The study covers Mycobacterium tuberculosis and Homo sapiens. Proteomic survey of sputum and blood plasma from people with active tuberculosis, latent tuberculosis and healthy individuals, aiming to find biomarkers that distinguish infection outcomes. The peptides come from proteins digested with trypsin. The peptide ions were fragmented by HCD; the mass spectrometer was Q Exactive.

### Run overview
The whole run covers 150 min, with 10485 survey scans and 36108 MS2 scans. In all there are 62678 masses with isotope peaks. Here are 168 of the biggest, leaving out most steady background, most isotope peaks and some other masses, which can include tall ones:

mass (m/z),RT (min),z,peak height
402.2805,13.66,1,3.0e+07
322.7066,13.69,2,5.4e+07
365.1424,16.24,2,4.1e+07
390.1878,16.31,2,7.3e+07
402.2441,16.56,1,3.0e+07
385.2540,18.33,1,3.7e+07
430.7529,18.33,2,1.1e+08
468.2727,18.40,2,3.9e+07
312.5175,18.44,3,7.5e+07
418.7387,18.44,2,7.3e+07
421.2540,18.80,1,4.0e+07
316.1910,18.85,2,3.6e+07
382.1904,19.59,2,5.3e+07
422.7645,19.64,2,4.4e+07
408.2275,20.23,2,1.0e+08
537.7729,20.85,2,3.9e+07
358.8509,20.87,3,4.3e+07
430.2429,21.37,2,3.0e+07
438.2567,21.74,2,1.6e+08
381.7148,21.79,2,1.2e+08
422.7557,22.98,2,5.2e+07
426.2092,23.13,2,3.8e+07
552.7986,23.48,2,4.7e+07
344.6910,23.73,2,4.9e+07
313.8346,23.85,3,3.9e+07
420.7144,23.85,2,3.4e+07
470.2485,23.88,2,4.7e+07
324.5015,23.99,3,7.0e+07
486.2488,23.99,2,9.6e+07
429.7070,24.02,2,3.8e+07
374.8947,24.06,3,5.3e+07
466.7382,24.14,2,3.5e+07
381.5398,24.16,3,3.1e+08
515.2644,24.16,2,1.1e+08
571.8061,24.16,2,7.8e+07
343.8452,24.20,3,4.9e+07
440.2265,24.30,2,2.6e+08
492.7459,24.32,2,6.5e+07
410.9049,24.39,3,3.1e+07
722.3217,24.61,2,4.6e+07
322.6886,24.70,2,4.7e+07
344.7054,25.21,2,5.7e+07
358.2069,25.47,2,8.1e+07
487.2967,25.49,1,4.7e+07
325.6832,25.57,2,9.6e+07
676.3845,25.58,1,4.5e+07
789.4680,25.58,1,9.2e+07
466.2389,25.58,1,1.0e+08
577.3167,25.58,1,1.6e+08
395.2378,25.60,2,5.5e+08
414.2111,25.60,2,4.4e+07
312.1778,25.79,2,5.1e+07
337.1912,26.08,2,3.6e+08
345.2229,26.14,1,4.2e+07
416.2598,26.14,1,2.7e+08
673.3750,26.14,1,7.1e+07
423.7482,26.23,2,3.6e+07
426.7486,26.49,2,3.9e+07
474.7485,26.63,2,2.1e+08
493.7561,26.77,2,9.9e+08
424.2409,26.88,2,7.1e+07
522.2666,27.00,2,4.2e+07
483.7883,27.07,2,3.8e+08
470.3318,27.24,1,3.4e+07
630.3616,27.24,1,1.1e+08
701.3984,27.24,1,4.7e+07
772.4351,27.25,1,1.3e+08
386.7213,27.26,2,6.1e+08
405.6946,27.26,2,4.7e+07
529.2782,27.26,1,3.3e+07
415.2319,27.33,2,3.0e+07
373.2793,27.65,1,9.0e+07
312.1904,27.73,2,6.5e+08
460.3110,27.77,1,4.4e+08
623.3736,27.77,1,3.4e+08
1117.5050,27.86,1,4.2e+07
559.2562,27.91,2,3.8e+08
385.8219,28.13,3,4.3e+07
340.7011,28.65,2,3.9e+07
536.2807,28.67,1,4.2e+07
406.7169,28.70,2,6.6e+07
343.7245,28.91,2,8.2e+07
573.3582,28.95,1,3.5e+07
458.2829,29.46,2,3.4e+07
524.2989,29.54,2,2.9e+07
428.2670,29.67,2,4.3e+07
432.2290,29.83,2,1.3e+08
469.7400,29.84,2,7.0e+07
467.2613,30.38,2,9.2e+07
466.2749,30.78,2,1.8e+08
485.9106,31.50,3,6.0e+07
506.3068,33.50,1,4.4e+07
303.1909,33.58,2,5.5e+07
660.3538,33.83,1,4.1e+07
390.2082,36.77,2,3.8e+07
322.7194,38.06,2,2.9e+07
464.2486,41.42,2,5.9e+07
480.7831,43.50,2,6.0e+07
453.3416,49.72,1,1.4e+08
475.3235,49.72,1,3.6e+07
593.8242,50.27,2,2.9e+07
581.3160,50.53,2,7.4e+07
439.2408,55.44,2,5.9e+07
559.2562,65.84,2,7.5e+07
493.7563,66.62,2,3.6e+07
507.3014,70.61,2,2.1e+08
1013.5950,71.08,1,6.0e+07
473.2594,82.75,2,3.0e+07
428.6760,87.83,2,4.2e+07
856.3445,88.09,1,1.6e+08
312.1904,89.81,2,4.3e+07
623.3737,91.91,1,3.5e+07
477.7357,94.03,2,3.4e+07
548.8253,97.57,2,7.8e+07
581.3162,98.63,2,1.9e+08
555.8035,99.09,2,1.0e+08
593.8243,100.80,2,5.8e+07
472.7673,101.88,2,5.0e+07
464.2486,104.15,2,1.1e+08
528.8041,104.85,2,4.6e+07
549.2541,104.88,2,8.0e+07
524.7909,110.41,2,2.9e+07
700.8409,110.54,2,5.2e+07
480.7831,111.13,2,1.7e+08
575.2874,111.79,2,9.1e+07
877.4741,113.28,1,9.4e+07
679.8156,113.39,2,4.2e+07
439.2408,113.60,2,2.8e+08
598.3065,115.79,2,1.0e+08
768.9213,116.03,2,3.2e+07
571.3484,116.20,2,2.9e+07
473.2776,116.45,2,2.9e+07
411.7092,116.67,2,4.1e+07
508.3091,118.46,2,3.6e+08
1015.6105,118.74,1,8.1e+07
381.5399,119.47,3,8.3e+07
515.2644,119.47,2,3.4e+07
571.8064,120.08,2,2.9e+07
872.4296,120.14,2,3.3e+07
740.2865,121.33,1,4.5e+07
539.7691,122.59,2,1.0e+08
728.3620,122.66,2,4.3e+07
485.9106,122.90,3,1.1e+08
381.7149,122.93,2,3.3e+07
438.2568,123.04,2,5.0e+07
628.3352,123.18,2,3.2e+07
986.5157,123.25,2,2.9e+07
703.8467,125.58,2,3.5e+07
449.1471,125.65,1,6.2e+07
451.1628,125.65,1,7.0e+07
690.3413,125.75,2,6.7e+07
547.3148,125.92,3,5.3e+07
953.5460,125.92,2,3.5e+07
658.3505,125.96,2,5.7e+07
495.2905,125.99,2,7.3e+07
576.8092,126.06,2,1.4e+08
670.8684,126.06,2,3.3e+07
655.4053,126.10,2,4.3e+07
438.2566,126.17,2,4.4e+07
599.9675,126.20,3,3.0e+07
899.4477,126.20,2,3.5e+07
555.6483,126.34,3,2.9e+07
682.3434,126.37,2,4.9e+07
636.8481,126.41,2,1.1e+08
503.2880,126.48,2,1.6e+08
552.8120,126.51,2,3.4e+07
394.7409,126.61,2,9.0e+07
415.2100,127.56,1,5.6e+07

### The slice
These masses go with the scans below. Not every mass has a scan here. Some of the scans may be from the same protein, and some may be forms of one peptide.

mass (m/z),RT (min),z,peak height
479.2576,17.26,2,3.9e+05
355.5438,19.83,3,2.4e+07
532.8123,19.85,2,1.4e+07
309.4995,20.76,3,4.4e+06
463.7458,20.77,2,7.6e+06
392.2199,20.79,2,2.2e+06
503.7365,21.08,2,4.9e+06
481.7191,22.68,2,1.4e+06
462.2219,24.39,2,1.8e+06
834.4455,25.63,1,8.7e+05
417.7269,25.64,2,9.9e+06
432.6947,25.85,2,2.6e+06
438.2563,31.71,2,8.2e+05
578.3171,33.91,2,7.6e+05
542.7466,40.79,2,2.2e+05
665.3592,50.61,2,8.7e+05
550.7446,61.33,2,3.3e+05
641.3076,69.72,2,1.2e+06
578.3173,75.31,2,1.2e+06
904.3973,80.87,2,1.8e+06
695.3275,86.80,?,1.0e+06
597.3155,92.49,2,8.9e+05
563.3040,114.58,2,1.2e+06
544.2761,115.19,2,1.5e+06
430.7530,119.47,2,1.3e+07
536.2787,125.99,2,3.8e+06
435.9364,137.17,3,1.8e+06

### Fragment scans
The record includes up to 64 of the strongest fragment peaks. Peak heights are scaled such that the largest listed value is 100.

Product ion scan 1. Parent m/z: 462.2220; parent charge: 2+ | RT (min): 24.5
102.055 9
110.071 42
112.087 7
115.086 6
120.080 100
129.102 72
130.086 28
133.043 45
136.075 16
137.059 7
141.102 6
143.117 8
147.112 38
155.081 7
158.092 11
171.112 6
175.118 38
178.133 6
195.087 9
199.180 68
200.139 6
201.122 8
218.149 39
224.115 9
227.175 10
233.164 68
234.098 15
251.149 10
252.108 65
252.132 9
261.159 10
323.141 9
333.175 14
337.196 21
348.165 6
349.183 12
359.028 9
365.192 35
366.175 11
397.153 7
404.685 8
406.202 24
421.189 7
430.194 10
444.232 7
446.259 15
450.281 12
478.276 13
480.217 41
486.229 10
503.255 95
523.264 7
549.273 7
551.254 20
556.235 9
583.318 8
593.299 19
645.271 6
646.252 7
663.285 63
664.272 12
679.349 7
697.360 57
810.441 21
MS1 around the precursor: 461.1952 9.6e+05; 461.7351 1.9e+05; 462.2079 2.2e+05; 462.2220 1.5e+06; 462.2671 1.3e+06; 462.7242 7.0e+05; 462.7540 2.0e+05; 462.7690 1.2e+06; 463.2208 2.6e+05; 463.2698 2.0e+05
Plausible peptides:
1. FIC[Carbamidomethyl]PGSSR, 0.98
Protein: Hemopexin (HPX, P02790)
Explained peaks: 112.087 [imm(R-NH3)] | 120.080 [imm(F)] | 133.043 [imm(C(cam))] | 158.092 [y1-NH3] | 175.118 [y1] | 233.164 [a2] | 252.132 [y5 2+] | 261.159 [b2] | 323.141 [y6-H2O 2+] | 349.183 [y3] | 406.202 [y4] | 421.189 [b3] | 486.229 [y5-NH3] | 503.255 [y5] | 645.271 [y6-H2O] | 663.285 [y6]

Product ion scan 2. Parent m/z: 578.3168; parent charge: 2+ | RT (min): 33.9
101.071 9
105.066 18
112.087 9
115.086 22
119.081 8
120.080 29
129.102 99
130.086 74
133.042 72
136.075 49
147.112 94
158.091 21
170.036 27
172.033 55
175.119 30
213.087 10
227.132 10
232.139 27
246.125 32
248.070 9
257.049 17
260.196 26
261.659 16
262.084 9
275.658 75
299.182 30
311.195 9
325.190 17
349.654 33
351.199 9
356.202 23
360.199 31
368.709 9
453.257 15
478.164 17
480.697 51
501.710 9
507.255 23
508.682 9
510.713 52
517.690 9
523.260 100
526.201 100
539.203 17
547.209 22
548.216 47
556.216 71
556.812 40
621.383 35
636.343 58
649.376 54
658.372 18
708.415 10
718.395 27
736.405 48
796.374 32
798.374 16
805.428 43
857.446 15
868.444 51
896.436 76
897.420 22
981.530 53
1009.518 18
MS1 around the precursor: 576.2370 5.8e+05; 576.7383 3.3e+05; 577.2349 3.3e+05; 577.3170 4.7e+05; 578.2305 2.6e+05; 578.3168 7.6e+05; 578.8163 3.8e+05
Plausible peptides:
1. [Carbamyl]-VRGPPVSC[Carbamidomethyl]IK, 0.75
2. another sequence or form, 0.25
Protein: Lactotransferrin (LTF, P02788), if the peptide is right
Explained peaks: 112.087 [imm(R-NH3)] | 115.086 [a1] | 129.102 [y1-H2O] | 130.086 [y1-NH3] | 133.042 [imm(C(cam))] | 147.112 [y1] | 260.196 [y2] | 275.658 [b5 2+] | 299.182 [b2] | 325.190 [b6 2+] | 351.199 [internal GPPV] | 356.202 [b3] | 360.199 [b7-NH3 2+] | 368.709 [b7 2+] | 453.257 [b4] | 507.255 [y4] | 621.383 [a6] | 649.376 [b6] | 708.415 [a7] | 718.395 [b7-H2O] | 736.405 [b7] | 857.446 [y8] | 868.444 [a8] | 896.436 [b8] | 981.530 [a9] | 1009.518 [b9]

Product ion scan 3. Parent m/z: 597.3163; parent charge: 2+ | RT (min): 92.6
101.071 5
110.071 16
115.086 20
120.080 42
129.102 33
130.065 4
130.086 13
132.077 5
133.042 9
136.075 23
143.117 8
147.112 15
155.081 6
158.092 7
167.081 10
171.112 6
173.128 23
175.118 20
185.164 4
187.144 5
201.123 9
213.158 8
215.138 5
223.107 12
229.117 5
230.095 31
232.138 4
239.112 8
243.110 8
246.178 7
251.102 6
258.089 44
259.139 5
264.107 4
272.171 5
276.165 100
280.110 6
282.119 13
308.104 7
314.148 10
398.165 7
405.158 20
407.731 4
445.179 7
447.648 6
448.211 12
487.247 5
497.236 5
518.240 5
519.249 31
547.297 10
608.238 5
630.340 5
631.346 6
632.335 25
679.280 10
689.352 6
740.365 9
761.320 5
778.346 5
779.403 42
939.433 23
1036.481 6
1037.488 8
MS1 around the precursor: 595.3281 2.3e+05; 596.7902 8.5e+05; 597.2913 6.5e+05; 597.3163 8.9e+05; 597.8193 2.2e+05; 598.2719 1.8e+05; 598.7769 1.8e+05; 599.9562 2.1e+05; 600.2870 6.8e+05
Plausible peptides:
1. [Carbamyl]-THYYAVAVVK, 0.35
2. another sequence or form, 0.65
Protein: Lactotransferrin (LTF, P02788), if the peptide is right
Explained peaks: 110.071 [imm(H)] | 129.102 [y1-H2O] | 130.086 [y1-NH3] | 136.075 [imm(Y)] | 147.112 [y1] | 246.178 [y2] | 264.107 [b2-H2O] | 282.119 [b2] | 445.179 [b3] | 608.238 [b4] | 679.280 [b5] | 778.346 [b6]

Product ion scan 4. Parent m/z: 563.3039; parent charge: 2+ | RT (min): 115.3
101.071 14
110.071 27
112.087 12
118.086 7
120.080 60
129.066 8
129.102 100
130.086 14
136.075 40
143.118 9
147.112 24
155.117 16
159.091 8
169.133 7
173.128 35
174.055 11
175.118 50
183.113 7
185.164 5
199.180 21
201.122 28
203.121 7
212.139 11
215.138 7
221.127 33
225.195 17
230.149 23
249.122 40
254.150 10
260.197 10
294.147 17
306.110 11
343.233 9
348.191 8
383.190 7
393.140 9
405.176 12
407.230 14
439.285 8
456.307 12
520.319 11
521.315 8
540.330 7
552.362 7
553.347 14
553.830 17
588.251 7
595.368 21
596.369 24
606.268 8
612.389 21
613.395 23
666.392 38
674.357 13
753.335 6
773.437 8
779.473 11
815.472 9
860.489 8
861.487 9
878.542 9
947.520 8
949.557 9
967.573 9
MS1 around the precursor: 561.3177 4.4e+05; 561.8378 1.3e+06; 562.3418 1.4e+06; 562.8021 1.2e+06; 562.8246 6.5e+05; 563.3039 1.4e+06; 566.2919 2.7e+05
Plausible peptides:
1. QGHN[Ammonia-loss]SVFLIK, 0.30
2. Q[Ammonia-loss]GHNSVFLIK, 0.10
3. another sequence or form, 0.60
Protein: Hemopexin (HPX, P02790), if the peptide is right
Explained peaks, taking the likeliest candidate: 101.071 [a1] | 110.071 [imm(H)] | 120.080 [imm(F)] | 129.102 [y1-H2O] | 130.086 [y1-NH3] | 147.112 [y1] | 260.197 [y2] | 588.251 [b6-H2O] | 606.268 [b6] | 753.335 [b7]

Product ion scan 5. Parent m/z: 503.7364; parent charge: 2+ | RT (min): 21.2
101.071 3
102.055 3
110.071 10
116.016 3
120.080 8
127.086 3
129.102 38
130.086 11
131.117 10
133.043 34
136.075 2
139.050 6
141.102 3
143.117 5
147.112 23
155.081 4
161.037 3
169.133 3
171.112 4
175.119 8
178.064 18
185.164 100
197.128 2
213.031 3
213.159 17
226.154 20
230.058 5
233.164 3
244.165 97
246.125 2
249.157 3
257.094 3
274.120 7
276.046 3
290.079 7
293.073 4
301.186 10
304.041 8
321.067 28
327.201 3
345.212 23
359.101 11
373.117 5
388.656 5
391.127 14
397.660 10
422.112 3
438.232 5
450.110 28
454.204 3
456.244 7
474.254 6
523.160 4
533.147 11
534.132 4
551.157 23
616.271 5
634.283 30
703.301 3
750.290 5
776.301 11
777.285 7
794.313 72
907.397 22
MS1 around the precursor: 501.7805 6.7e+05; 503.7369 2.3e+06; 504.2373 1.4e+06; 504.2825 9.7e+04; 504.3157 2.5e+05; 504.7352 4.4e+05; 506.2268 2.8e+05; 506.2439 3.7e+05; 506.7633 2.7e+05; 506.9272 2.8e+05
Plausible peptides:
1. VLC[Carbamidomethyl]C[Carbamidomethyl]ETPK, 0.99
Protein: Mucin-5AC (MUC5AC, P98088)
Explained peaks: 102.055 [imm(E)] | 129.102 [y1-H2O] | 130.086 [y1-NH3] | 133.043 [imm(C(cam))] | 147.112 [y1] | 185.164 [a2] | 213.159 [b2] | 226.154 [y2-H2O] | 244.165 [y2] | 246.125 [internal LC[Carbamidomethyl]-CO] | 274.120 [internal LC[Carbamidomethyl]] | 290.079 [internal C[Carbamidomethyl]E] | 293.073 [internal C[Carbamidomethyl]C[Carbamidomethyl]-CO] | 321.067 [internal C[Carbamidomethyl]C[Carbamidomethyl]] | 327.201 [y3-H2O] | 345.212 [y3] | 373.117 [internal C[Carbamidomethyl]ET-H2O] | 388.656 [y6-H2O 2+] | 391.127 [internal C[Carbamidomethyl]ET] | 397.660 [y6 2+] | 450.110 [internal C[Carbamidomethyl]C[Carbamidomethyl]E] | 454.204 [y7 2+] | 456.244 [y4-H2O] | 474.254 [y4] | 551.157 [internal C[Carbamidomethyl]C[Carbamidomethyl]ET] | 616.271 [y5-H2O] | 634.283 [y5] | 776.301 [y6-H2O] | 777.285 [y6-NH3] | 794.313 [y6] | 907.397 [y7]

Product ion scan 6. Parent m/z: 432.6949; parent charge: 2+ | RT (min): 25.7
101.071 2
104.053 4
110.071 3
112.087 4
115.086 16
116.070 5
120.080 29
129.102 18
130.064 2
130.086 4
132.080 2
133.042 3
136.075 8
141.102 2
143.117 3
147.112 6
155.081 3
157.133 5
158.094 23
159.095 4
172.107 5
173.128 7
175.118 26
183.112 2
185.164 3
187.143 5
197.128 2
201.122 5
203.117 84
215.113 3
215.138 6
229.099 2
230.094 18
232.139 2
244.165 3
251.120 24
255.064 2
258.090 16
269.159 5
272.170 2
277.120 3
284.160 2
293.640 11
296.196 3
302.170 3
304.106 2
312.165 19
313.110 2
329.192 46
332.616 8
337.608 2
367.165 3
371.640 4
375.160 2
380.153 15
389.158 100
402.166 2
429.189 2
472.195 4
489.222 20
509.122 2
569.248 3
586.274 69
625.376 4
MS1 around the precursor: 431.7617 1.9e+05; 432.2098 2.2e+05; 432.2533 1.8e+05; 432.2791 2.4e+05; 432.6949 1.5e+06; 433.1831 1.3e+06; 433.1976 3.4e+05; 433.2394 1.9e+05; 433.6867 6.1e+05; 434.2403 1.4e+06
Plausible peptides:
1. FMPC[Carbamidomethyl]PGR, 0.99
Protein: Hemopexin (HPX, P02790)
Explained peaks: 104.053 [imm(M)] | 112.087 [imm(R-NH3)] | 120.080 [imm(F)] | 133.042 [imm(C(cam))] | 155.081 [internal PG] | 158.094 [y1-NH3] | 175.118 [y1] | 215.113 [y2-NH3] | 229.099 [internal MP] | 230.094 [internal PC[Carbamidomethyl]-CO] | 232.139 [y2] | 251.120 [a2] | 258.090 [internal PC[Carbamidomethyl]] | 293.640 [y5 2+] | 312.165 [y3-NH3] | 329.192 [y3] | 472.195 [y4-NH3] | 489.222 [y4] | 569.248 [y5-NH3] | 586.274 [y5]

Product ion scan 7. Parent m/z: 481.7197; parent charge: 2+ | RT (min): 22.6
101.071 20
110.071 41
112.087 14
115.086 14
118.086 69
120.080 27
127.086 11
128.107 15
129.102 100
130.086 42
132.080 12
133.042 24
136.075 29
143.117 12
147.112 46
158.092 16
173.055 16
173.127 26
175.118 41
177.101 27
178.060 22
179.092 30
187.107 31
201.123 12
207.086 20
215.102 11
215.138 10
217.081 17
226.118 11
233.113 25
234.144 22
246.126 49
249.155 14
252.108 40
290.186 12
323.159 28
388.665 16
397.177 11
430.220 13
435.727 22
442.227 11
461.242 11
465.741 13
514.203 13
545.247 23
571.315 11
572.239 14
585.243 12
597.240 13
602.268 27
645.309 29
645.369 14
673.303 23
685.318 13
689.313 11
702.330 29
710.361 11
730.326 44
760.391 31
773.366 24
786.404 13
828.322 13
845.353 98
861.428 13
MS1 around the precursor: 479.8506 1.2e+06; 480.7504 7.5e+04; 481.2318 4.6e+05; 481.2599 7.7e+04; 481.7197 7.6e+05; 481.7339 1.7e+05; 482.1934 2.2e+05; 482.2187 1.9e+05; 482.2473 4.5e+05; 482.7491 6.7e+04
Plausible peptides:
1. C[Carbamidomethyl]LRDGAGDV, 0.99
Protein: Lactotransferrin (LTF, P02788)
Explained peaks: 112.087 [imm(R-NH3)] | 118.086 [y1] | 133.042 [a1] | 215.102 [y2-H2O] | 233.113 [y2] | 246.126 [a2] | 430.220 [b3] | 545.247 [b4] | 585.243 [b5-NH3] | 602.268 [b5] | 645.309 [a6] | 673.303 [b6] | 689.313 [y7] | 702.330 [a7] | 730.326 [b7] | 828.322 [b8-NH3] | 845.353 [b8]

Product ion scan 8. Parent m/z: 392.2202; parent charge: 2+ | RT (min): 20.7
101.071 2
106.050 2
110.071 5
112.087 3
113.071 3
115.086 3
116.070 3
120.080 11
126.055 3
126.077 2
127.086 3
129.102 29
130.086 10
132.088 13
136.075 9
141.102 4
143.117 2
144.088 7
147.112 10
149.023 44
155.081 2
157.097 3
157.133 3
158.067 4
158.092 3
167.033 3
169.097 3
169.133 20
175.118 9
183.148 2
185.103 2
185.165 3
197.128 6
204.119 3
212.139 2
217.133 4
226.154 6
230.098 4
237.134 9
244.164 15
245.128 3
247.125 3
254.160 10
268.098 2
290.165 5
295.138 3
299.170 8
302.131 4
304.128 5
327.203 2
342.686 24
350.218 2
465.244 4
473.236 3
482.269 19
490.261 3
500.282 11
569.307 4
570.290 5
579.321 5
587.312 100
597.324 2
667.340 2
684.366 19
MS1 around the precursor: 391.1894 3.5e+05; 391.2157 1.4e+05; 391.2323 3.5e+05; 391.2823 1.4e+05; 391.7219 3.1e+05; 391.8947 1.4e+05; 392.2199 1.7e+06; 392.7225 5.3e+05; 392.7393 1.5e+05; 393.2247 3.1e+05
Plausible peptides:
1. VPPRIDS, 0.90
Protein: Lactotransferrin (LTF, P02788)
Explained peaks: 106.050 [y1] | 112.087 [imm(R-NH3)] | 169.133 [a2] | 197.128 [b2] | 217.133 [b4-NH3 2+] | 342.686 [y6 2+] | 473.236 [y4-NH3] | 482.269 [internal PRID] | 490.261 [y4] | 569.307 [y5-H2O] | 570.290 [y5-NH3] | 579.321 [internal PPRID] | 587.312 [y5] | 667.340 [y6-NH3] | 684.366 [y6]

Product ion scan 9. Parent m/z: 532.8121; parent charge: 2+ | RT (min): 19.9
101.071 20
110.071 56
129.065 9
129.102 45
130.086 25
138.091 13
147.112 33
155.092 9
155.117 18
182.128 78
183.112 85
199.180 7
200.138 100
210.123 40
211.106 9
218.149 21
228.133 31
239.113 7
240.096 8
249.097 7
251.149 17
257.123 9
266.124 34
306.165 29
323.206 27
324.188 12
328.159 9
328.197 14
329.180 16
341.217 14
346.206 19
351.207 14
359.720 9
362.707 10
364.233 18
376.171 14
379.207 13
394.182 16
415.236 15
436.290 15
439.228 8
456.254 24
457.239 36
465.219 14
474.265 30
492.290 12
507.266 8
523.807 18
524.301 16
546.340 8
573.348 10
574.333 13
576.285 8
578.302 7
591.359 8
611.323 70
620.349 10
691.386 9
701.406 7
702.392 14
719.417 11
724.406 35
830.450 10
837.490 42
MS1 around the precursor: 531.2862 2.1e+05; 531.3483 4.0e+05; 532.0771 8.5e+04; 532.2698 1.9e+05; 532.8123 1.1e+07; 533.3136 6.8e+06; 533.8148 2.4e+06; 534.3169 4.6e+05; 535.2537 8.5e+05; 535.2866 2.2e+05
Plausible peptides:
1. QVLLHQQAK, 0.99
Protein: Lactotransferrin (LTF, P02788)
Explained peaks: 101.071 [a1] | 110.071 [imm(H)] | 129.102 [y1-H2O] | 130.086 [y1-NH3] | 147.112 [y1] | 200.138 [a2] | 210.123 [b2-H2O] | 211.106 [b2-NH3] | 218.149 [y2] | 228.133 [b2] | 251.149 [internal LH] | 257.123 [internal QQ] | 266.124 [internal HQ] | 306.165 [y5 2+] | 323.206 [b3-H2O] | 324.188 [b3-NH3] | 328.159 [internal QQA] | 328.197 [y3-H2O] | 329.180 [y3-NH3] | 341.217 [b3] | 346.206 [y3] | 351.207 [b6-H2O 2+] | 362.707 [y6 2+] | 364.233 [internal LLH] | 379.207 [internal LHQ] | 394.182 [internal HQQ] | 415.236 [b7-H2O 2+] | 436.290 [b4-H2O] | 456.254 [y4-H2O] | 457.239 [y4-NH3] | 465.219 [internal HQQA] | 474.265 [y4] | 492.290 [internal LLHQ] | 507.266 [internal LHQQ] | 523.807 [parent-H2O 2+] | 524.301 [parent-NH3 2+] | 573.348 [b5-H2O] | 574.333 [b5-NH3] | 591.359 [b5] | 611.323 [y5] | 701.406 [b6-H2O] | 702.392 [b6-NH3] | 719.417 [b6] | 724.406 [y6] | 830.450 [b7-NH3] | 837.490 [y7]

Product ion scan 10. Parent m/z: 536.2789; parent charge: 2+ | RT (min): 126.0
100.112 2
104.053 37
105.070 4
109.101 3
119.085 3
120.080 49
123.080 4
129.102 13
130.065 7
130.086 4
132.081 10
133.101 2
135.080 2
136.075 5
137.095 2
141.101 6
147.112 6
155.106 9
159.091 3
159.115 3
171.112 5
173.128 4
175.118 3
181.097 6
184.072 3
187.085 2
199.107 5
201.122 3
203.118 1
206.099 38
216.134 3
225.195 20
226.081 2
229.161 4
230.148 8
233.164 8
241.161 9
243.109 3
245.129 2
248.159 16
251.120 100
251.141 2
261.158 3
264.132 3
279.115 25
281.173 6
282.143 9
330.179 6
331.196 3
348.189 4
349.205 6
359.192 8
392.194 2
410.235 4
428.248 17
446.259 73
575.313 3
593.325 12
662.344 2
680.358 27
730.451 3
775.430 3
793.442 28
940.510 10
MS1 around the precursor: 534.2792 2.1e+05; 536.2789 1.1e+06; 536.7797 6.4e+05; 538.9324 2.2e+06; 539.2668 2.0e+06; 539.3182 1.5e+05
Plausible peptides:
1. MFLSFPTTK, 0.99
Protein: Hemoglobin subunit alpha (HBA1, P69905) (or a close relative)
Explained peaks: 104.053 [imm(M)] | 120.080 [imm(F)] | 129.102 [y1-H2O] | 130.086 [y1-NH3] | 147.112 [y1] | 171.112 [internal PT-CO] | 173.128 [internal LS-CO] | 181.097 [internal PT-H2O] | 199.107 [internal PT] | 201.122 [internal LS] | 230.148 [y2-H2O] | 233.164 [internal FL-CO] | 245.129 [internal FP] | 248.159 [y2] | 251.120 [a2] | 261.158 [internal FL] | 279.115 [b2] | 330.179 [internal FLS-H2O] | 331.196 [y3-H2O] | 348.189 [internal FLS] | 349.205 [y3] | 392.194 [b3] | 428.248 [y4-H2O] | 446.259 [y4] | 575.313 [y5-H2O] | 593.325 [y5] | 662.344 [y6-H2O] | 680.358 [y6] | 775.430 [y7-H2O] | 793.442 [y7] | 940.510 [y8]

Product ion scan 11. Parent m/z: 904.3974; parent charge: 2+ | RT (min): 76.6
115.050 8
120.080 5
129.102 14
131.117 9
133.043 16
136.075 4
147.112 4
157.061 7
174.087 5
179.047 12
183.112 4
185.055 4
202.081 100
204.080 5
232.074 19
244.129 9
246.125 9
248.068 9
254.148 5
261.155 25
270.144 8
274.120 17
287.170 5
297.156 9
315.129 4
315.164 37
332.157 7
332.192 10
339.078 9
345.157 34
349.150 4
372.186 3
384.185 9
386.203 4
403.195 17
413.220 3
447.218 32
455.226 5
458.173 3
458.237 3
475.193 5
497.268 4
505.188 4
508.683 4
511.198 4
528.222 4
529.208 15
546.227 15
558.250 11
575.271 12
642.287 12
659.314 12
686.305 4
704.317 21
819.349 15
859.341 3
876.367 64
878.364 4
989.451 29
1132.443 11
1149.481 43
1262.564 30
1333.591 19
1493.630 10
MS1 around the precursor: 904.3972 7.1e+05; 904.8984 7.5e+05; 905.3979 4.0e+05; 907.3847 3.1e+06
Plausible peptides:
1. SNLC[Carbamidomethyl]ALC[Carbamidomethyl]IGDEQGENK, 0.99
Protein: Lactotransferrin (LTF, P02788)
Explained peaks: 129.102 [y1-H2O] | 133.043 [imm(C(cam))] | 147.112 [y1] | 174.087 [a2] | 185.055 [b2-NH3] | 202.081 [b2] | 204.080 [internal C[Carbamidomethyl]A-CO] | 232.074 [internal C[Carbamidomethyl]A] | 244.129 [y2-NH3] | 246.125 [internal LC[Carbamidomethyl]-CO] | 261.155 [y2] | 274.120 [internal LC[Carbamidomethyl]] | 287.170 [a3] | 297.156 [b3-H2O] | 315.129 [internal EQG] | 315.164 [b3] | 345.157 [internal LC[Carbamidomethyl]A] | 372.186 [y3-H2O] | 447.218 [y4] | 458.173 [b4-NH3] | 475.193 [b4] | 505.188 [internal C[Carbamidomethyl]ALC[Carbamidomethyl]] | 528.222 [b5-H2O] | 529.208 [b5-NH3] | 546.227 [b5] | 558.250 [y5-NH3] | 575.271 [y5] | 642.287 [b6-NH3] | 659.314 [b6] | 686.305 [y6-H2O] | 704.317 [y6] | 819.349 [b7] | 859.341 [y8-NH3] | 876.367 [y8] | 989.451 [b9] | 1132.443 [y10-NH3] | 1149.481 [y10] | 1262.564 [y11] | 1333.591 [y12] | 1493.630 [y13]

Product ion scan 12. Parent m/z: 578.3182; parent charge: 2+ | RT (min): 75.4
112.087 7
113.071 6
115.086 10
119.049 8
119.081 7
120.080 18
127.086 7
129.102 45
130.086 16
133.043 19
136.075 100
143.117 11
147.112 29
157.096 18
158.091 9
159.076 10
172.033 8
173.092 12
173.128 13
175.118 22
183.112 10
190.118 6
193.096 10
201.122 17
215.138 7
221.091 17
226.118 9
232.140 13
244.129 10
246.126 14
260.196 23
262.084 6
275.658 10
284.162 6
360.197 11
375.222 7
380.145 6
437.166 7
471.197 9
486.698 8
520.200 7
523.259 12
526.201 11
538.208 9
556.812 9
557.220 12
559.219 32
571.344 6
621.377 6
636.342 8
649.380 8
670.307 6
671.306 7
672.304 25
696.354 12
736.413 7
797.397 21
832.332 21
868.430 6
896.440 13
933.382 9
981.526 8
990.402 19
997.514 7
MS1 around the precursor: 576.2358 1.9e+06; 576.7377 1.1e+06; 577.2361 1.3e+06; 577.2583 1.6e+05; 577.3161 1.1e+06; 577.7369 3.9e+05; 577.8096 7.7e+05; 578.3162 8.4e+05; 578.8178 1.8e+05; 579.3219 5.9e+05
Plausible peptides:
1. [Carbamyl]-VRGPPVSC[Carbamidomethyl]IK, 0.30
2. another sequence or form, 0.70
Protein: Lactotransferrin (LTF, P02788), if the peptide is right
Explained peaks: 112.087 [imm(R-NH3)] | 115.086 [a1] | 129.102 [y1-H2O] | 130.086 [y1-NH3] | 133.043 [imm(C(cam))] | 147.112 [y1] | 260.196 [y2] | 275.658 [b5 2+] | 360.197 [b7-NH3 2+] | 649.380 [b6] | 736.413 [b7] | 896.440 [b8]

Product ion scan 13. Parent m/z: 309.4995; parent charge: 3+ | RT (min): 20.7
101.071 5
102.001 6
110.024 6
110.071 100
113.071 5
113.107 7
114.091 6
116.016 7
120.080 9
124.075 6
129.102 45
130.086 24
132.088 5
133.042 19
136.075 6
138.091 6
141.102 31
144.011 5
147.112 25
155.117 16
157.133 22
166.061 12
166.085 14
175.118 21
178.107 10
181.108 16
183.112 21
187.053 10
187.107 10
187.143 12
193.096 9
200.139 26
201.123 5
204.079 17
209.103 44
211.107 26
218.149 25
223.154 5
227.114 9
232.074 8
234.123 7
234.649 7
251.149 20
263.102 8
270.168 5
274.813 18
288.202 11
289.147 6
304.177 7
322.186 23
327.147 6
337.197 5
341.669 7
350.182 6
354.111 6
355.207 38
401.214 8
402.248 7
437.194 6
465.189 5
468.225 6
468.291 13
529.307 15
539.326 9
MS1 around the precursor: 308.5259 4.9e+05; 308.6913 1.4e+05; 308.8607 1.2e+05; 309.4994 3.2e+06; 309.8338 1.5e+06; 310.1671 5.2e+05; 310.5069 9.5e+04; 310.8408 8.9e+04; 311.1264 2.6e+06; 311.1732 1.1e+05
Plausible peptides:
1. NLC[Carbamidomethyl]AIHAK, 0.99
Protein: Histone H3.3 (H3-3A, P84243) (or a close relative)
Explained peaks: 110.071 [imm(H)] | 129.102 [y1-H2O] | 130.086 [y1-NH3] | 133.042 [imm(C(cam))] | 147.112 [y1] | 178.107 [y3 2+] | 200.139 [a2] | 201.123 [y2-NH3] | 211.107 [b2-NH3] | 218.149 [y2] | 234.649 [y4 2+] | 270.168 [y5 2+] | 322.186 [internal AIH] | 337.197 [y3-H2O] | 341.669 [y6-NH3 2+] | 350.182 [y6 2+] | 355.207 [y3] | 468.291 [y4] | 539.326 [y5]

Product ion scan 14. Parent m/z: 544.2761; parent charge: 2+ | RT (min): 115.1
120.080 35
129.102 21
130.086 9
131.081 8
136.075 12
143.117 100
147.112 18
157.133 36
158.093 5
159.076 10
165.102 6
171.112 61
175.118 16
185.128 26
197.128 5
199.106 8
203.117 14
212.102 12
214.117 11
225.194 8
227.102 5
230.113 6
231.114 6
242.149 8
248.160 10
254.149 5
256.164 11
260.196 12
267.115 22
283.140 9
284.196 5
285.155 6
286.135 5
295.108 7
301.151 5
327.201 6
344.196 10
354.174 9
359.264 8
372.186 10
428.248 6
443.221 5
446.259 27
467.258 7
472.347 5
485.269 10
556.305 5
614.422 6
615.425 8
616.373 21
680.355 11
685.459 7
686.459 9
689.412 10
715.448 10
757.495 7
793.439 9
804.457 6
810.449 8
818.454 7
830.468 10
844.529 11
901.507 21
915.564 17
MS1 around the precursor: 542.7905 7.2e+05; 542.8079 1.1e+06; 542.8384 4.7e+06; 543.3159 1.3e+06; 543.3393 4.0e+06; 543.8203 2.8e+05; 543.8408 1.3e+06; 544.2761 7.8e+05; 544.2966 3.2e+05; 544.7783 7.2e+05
Compared with scan 10, this peptide measures about 15.99 Da heavier. The peaks in common include scan 10's y1, y2, y4, y6 and y7. Shifted by that mass: scan 10's b2 to 295.108.
Plausible peptides:
1. M[Oxidation]FLSFPTTK, 0.99
Protein: Hemoglobin subunit alpha (HBA1, P69905) (or a close relative)
Explained peaks: 120.080 [imm(F)] | 129.102 [y1-H2O] | 130.086 [y1-NH3] | 147.112 [y1] | 231.114 [b2-CH4SO] | 248.160 [y2] | 267.115 [a2] | 295.108 [b2] | 344.196 [b3-CH4SO] | 428.248 [y4-H2O] | 446.259 [y4] | 680.355 [y6] | 793.439 [y7]
Likely also present: AVASAAAALVLK (2+), giving 171.112 [b2] | 242.149 [b3] | 260.196 [y2] | 359.264 [y3] | 472.347 [y4] | 614.422 [y6] | 685.459 [y7]

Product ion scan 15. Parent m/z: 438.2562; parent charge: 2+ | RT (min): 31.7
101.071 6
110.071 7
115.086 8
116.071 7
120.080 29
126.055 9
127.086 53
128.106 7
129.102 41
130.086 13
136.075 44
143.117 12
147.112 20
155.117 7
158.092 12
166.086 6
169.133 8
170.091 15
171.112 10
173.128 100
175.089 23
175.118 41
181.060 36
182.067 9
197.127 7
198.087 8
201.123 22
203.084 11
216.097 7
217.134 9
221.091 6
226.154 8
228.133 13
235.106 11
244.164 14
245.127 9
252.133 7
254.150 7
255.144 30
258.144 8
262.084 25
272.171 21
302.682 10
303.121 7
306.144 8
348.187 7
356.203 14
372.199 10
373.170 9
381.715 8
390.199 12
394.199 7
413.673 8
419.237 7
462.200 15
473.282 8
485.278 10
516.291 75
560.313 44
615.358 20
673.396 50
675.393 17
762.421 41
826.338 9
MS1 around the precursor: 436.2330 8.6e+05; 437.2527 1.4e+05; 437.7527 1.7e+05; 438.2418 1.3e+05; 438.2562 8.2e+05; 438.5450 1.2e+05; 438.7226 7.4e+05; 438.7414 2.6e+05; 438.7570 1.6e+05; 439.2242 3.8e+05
Plausible peptides:
1. LSQRFPK, 0.75
2. another sequence or form, 0.25
Protein: Albumin (ALB, P02768), if the peptide is right
Explained peaks: 101.071 [imm(Q)] | 120.080 [imm(F)] | 129.102 [y1-H2O] | 130.086 [y1-NH3] | 147.112 [y1] | 173.128 [a2] | 201.123 [b2] | 226.154 [y2-H2O] | 244.164 [y2] | 356.203 [b6-H2O 2+] | 372.199 [internal SQR] | 381.715 [y6 2+] | 485.278 [b4] | 675.393 [y5] | 762.421 [y6]

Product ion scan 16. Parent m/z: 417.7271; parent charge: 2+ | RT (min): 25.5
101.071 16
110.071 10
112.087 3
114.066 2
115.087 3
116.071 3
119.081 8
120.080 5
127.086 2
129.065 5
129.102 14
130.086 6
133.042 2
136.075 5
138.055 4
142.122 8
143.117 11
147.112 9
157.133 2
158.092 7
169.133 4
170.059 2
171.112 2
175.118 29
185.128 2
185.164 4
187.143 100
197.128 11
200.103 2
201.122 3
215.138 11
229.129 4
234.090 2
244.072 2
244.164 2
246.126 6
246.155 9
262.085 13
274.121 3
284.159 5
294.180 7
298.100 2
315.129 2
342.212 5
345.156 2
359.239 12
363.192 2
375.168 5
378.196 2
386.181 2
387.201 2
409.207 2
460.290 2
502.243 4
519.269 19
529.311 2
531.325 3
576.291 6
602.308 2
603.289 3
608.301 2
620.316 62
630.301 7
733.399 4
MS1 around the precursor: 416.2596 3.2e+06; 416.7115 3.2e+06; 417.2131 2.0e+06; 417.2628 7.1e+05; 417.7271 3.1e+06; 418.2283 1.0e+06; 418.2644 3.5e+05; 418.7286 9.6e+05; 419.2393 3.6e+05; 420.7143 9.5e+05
Plausible peptides:
1. TLTC[Carbamidomethyl]LAR, 0.99
Protein: Immunoglobulin heavy constant alpha 1 (IGHA1, P01876) (or a close relative)
Explained peaks: 112.087 [imm(R-NH3)] | 133.042 [imm(C(cam))] | 157.133 [internal LA-CO] | 158.092 [y1-NH3] | 175.118 [y1] | 185.128 [internal LA] | 187.143 [a2] | 197.128 [b2-H2O] | 215.138 [b2] | 229.129 [y2-NH3] | 234.090 [internal TC[Carbamidomethyl]-CO] | 244.072 [internal TC[Carbamidomethyl]-H2O] | 246.126 [internal C[Carbamidomethyl]L-CO] | 246.155 [y2] | 262.085 [internal TC[Carbamidomethyl]] | 274.121 [internal C[Carbamidomethyl]L] | 342.212 [y3-NH3] | 345.156 [internal C[Carbamidomethyl]LA] | 359.239 [y3] | 375.168 [internal LTC[Carbamidomethyl]] | 502.243 [y4-NH3] | 519.269 [y4] | 602.308 [y5-H2O] | 603.289 [y5-NH3] | 620.316 [y5] | 733.399 [y6]

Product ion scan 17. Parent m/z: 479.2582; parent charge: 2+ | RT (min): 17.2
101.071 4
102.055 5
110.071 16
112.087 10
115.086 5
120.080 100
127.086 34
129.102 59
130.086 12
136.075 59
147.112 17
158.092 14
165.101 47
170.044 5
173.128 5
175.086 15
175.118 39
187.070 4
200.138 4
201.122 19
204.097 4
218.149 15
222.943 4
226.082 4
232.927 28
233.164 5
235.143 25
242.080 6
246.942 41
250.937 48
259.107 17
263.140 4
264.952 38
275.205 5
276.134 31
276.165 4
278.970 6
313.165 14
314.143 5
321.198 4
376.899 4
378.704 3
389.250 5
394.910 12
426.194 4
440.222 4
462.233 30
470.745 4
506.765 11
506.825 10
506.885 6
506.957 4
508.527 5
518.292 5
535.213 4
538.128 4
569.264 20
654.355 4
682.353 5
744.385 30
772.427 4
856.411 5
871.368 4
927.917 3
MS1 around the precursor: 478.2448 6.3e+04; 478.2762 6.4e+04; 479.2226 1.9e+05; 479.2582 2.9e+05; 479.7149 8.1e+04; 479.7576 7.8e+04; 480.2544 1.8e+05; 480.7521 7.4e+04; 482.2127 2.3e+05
Plausible peptides:
1. [Carbamidomethyl]-RPEEITR, 0.80
2. another sequence or form, 0.20
Protein: Mucin-5AC (MUC5AC, P98088), if the peptide is right
Explained peaks: 102.055 [imm(E)] | 112.087 [imm(R-NH3)] | 158.092 [y1-NH3] | 175.118 [y1] | 276.134 [b4-H2O 2+] | 276.165 [y2] | 389.250 [y3] | 440.222 [b3] | 470.745 [parent-NH3 2+] | 518.292 [y4] | 569.264 [b4] | 654.355 [a5] | 682.353 [b5] | 744.385 [y6]

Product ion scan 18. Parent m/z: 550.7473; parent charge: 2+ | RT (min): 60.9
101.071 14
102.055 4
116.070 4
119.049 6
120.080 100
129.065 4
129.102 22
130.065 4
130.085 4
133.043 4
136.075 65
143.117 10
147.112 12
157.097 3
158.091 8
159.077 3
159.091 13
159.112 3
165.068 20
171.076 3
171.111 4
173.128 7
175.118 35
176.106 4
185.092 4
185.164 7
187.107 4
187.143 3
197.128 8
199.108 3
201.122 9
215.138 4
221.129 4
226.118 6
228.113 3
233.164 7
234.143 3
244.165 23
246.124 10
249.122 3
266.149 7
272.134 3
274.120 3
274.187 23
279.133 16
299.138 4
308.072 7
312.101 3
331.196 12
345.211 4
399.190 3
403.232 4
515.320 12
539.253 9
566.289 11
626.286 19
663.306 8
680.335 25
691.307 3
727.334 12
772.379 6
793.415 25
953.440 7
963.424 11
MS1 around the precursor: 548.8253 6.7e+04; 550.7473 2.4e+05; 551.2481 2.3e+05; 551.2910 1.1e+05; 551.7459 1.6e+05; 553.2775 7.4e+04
Plausible peptides:
1. M[Oxidation]C[Carbamidomethyl]LNYEVR, 0.99
Protein: Mucin-5AC (MUC5AC, P98088)
Explained peaks: 102.055 [imm(E)] | 133.043 [imm(C(cam))] | 136.075 [imm(Y)] | 158.091 [y1-NH3] | 175.118 [y1] | 274.187 [y2] | 308.072 [b2] | 403.232 [y3] | 566.289 [y4] | 663.306 [y5-NH3] | 680.335 [y5] | 793.415 [y6] | 953.440 [y7]

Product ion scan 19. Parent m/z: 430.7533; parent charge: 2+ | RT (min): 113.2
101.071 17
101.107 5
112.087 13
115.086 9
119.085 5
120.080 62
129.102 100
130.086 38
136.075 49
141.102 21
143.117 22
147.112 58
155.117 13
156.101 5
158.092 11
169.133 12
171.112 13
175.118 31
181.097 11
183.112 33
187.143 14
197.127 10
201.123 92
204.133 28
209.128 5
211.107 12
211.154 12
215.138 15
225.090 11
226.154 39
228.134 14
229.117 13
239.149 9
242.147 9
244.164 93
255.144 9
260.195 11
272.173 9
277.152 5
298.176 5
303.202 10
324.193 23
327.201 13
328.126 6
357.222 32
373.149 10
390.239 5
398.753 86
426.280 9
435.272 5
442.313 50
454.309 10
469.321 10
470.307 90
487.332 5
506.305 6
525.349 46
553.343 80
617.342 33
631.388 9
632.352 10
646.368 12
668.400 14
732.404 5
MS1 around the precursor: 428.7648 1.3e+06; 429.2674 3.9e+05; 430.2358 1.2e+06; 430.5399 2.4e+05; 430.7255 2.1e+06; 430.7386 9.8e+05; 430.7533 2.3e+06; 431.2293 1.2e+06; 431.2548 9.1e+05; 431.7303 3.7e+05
Plausible peptides:
1. RVTIM[Oxidation]PK, 0.99
Protein: Histone H3.3 (H3-3A, P84243) (or a close relative)
Explained peaks: 101.107 [imm(K)] | 112.087 [imm(R-NH3)] | 129.102 [y1-H2O] | 130.086 [y1-NH3] | 147.112 [y1] | 226.154 [y2-H2O] | 239.149 [b2-NH3] | 244.164 [y2] | 327.201 [y3-CH4SO] | 357.222 [b3] | 398.753 [parent-CH4SO 2+] | 442.313 [a4] | 470.307 [b4] | 553.343 [b5-CH4SO] | 617.342 [b5]

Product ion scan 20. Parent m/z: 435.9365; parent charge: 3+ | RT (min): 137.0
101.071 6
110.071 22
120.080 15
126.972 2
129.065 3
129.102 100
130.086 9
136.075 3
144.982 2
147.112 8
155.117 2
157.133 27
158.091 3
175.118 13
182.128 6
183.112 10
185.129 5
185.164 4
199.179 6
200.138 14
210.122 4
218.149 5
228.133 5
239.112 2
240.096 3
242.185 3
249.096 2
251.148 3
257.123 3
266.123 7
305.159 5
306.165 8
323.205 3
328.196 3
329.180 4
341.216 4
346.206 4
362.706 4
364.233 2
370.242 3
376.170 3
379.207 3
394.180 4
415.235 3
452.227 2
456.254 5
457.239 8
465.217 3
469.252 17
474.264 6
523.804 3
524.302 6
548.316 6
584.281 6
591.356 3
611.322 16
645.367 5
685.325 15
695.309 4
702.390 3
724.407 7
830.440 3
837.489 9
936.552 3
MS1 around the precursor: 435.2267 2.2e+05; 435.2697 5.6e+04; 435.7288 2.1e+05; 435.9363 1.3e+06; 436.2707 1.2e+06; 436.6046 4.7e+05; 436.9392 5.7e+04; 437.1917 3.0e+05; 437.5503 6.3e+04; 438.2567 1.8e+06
Against scan 9, the neutral mass is about 241.18 Da heavier. Recurring here: that scan's y2, y3, y4, y5, y5 2+, y6, y6 2+ and y7.
Plausible peptides:
1. LKQVLLHQQAK, 0.99
Protein: Lactotransferrin (LTF, P02788)
Explained peaks: 101.071 [imm(Q)] | 110.071 [imm(H)] | 129.102 [y1-H2O] | 130.086 [y1-NH3] | 147.112 [y1] | 200.138 [y2-H2O] | 218.149 [y2] | 242.185 [b2] | 306.165 [y5 2+] | 328.196 [y3-H2O] | 329.180 [y3-NH3] | 341.216 [internal QVL] | 346.206 [y3] | 362.706 [y6 2+] | 364.233 [internal LLH] | 370.242 [b3] | 379.207 [internal LHQ] | 394.180 [internal HQQ] | 456.254 [y4-H2O] | 457.239 [y4-NH3] | 465.217 [internal HQQA] | 474.264 [y4] | 524.302 [y9-NH3 2+] | 611.322 [y5] | 724.407 [y6] | 837.489 [y7] | 936.552 [y8]

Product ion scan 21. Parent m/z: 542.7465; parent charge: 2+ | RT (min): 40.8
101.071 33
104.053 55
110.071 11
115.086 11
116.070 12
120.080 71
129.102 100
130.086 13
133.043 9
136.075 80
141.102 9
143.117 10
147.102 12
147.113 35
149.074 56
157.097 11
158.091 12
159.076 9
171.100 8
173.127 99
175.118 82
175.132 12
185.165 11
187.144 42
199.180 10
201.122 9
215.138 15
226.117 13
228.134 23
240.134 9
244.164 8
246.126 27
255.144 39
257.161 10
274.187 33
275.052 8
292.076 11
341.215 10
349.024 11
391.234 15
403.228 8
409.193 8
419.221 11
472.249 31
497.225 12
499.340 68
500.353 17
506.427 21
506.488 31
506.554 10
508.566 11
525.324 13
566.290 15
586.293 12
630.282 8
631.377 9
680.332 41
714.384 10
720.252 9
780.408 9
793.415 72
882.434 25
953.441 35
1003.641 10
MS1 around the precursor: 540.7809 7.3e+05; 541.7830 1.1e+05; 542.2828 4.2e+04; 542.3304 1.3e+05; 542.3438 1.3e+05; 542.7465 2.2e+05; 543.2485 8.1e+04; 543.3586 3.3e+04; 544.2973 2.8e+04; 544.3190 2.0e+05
Against scan 18, this peptide measures about 16.00 Da lighter. Shared peaks include that scan's y1, y2, y3, y4, y5, y6 and y7. Moved by the same mass: that scan's b2 to 292.076.
Plausible peptides:
1. MC[Carbamidomethyl]LNYEVR, 0.99
Protein: Mucin-5AC (MUC5AC, P98088)
Explained peaks: 104.053 [imm(M)] | 133.043 [imm(C(cam))] | 136.075 [imm(Y)] | 158.091 [y1-NH3] | 175.118 [y1] | 257.161 [y2-NH3] | 274.187 [y2] | 292.076 [b2] | 403.228 [y3] | 566.290 [y4] | 680.332 [y5] | 793.415 [y6] | 953.441 [y7]

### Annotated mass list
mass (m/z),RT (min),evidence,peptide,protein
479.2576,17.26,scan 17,[Carbamidomethyl]-RPEEITR (uncertain),"MUC5AC, if the peptide is right"
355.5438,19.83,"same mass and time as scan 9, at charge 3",QVLLHQQAK,LTF
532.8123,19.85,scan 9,QVLLHQQAK,LTF
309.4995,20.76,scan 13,NLC[Carbamidomethyl]AIHAK,H3-3A (or a close relative)
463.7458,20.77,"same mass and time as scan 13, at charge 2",NLC[Carbamidomethyl]AIHAK,H3-3A (or a close relative)
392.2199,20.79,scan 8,VPPRIDS,LTF
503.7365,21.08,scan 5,VLC[Carbamidomethyl]C[Carbamidomethyl]ETPK,MUC5AC
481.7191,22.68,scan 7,C[Carbamidomethyl]LRDGAGDV,LTF
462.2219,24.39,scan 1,FIC[Carbamidomethyl]PGSSR,HPX
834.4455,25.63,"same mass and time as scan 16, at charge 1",TLTC[Carbamidomethyl]LAR,IGHA1 (or a close relative)
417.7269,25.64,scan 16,TLTC[Carbamidomethyl]LAR,IGHA1 (or a close relative)
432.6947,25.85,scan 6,FMPC[Carbamidomethyl]PGR,HPX
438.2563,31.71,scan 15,LSQRFPK (uncertain),"ALB, if the peptide is right"
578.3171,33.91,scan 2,[Carbamyl]-VRGPPVSC[Carbamidomethyl]IK (uncertain),"LTF, if the peptide is right"
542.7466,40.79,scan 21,MC[Carbamidomethyl]LNYEVR,MUC5AC
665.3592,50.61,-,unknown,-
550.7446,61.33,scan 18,M[Oxidation]C[Carbamidomethyl]LNYEVR,MUC5AC
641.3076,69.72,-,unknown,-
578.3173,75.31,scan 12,[Carbamyl]-VRGPPVSC[Carbamidomethyl]IK (only a guess),"LTF, if the peptide is right"
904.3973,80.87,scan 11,SNLC[Carbamidomethyl]ALC[Carbamidomethyl]IGDEQGENK,LTF
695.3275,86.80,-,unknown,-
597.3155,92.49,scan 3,[Carbamyl]-THYYAVAVVK (only a guess),"LTF, if the peptide is right"
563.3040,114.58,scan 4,QGHN[Ammonia-loss]SVFLIK (only a guess),"HPX, if the peptide is right"
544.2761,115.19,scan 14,M[Oxidation]FLSFPTTK,HBA1 (or a close relative)
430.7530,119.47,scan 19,RVTIM[Oxidation]PK,H3-3A (or a close relative)
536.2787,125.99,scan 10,MFLSFPTTK,HBA1 (or a close relative)
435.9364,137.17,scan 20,LKQVLLHQQAK,LTF

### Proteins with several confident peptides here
- Scans 1 and 6: 2 peptides of Hemopexin (HPX, P02790). These scans cover residues 228-234 and 364-371 of its 462 residues. Scan 4 may belong here too.
- Scans 5, 18 and 21: 2 peptides of Mucin-5AC (MUC5AC, P98088). These scans cover residues 1830-1837 and 2211-2218 of its 5654 residues. Scan 17 may belong here too.
- Scans 7, 8, 9, 11 and 20: 5 peptides of Lactotransferrin (LTF, P02788). These scans cover residues 217-225, 329-335, 520-535 and 628-638 of its 710 residues. Scans 2, 3 and 12 may belong here too.
- Scans 13 and 19: 2 peptides of Histone H3.3 (H3-3A, P84243). These scans cover residues 109-123 of its 136 residues. Each could also come from a close relative.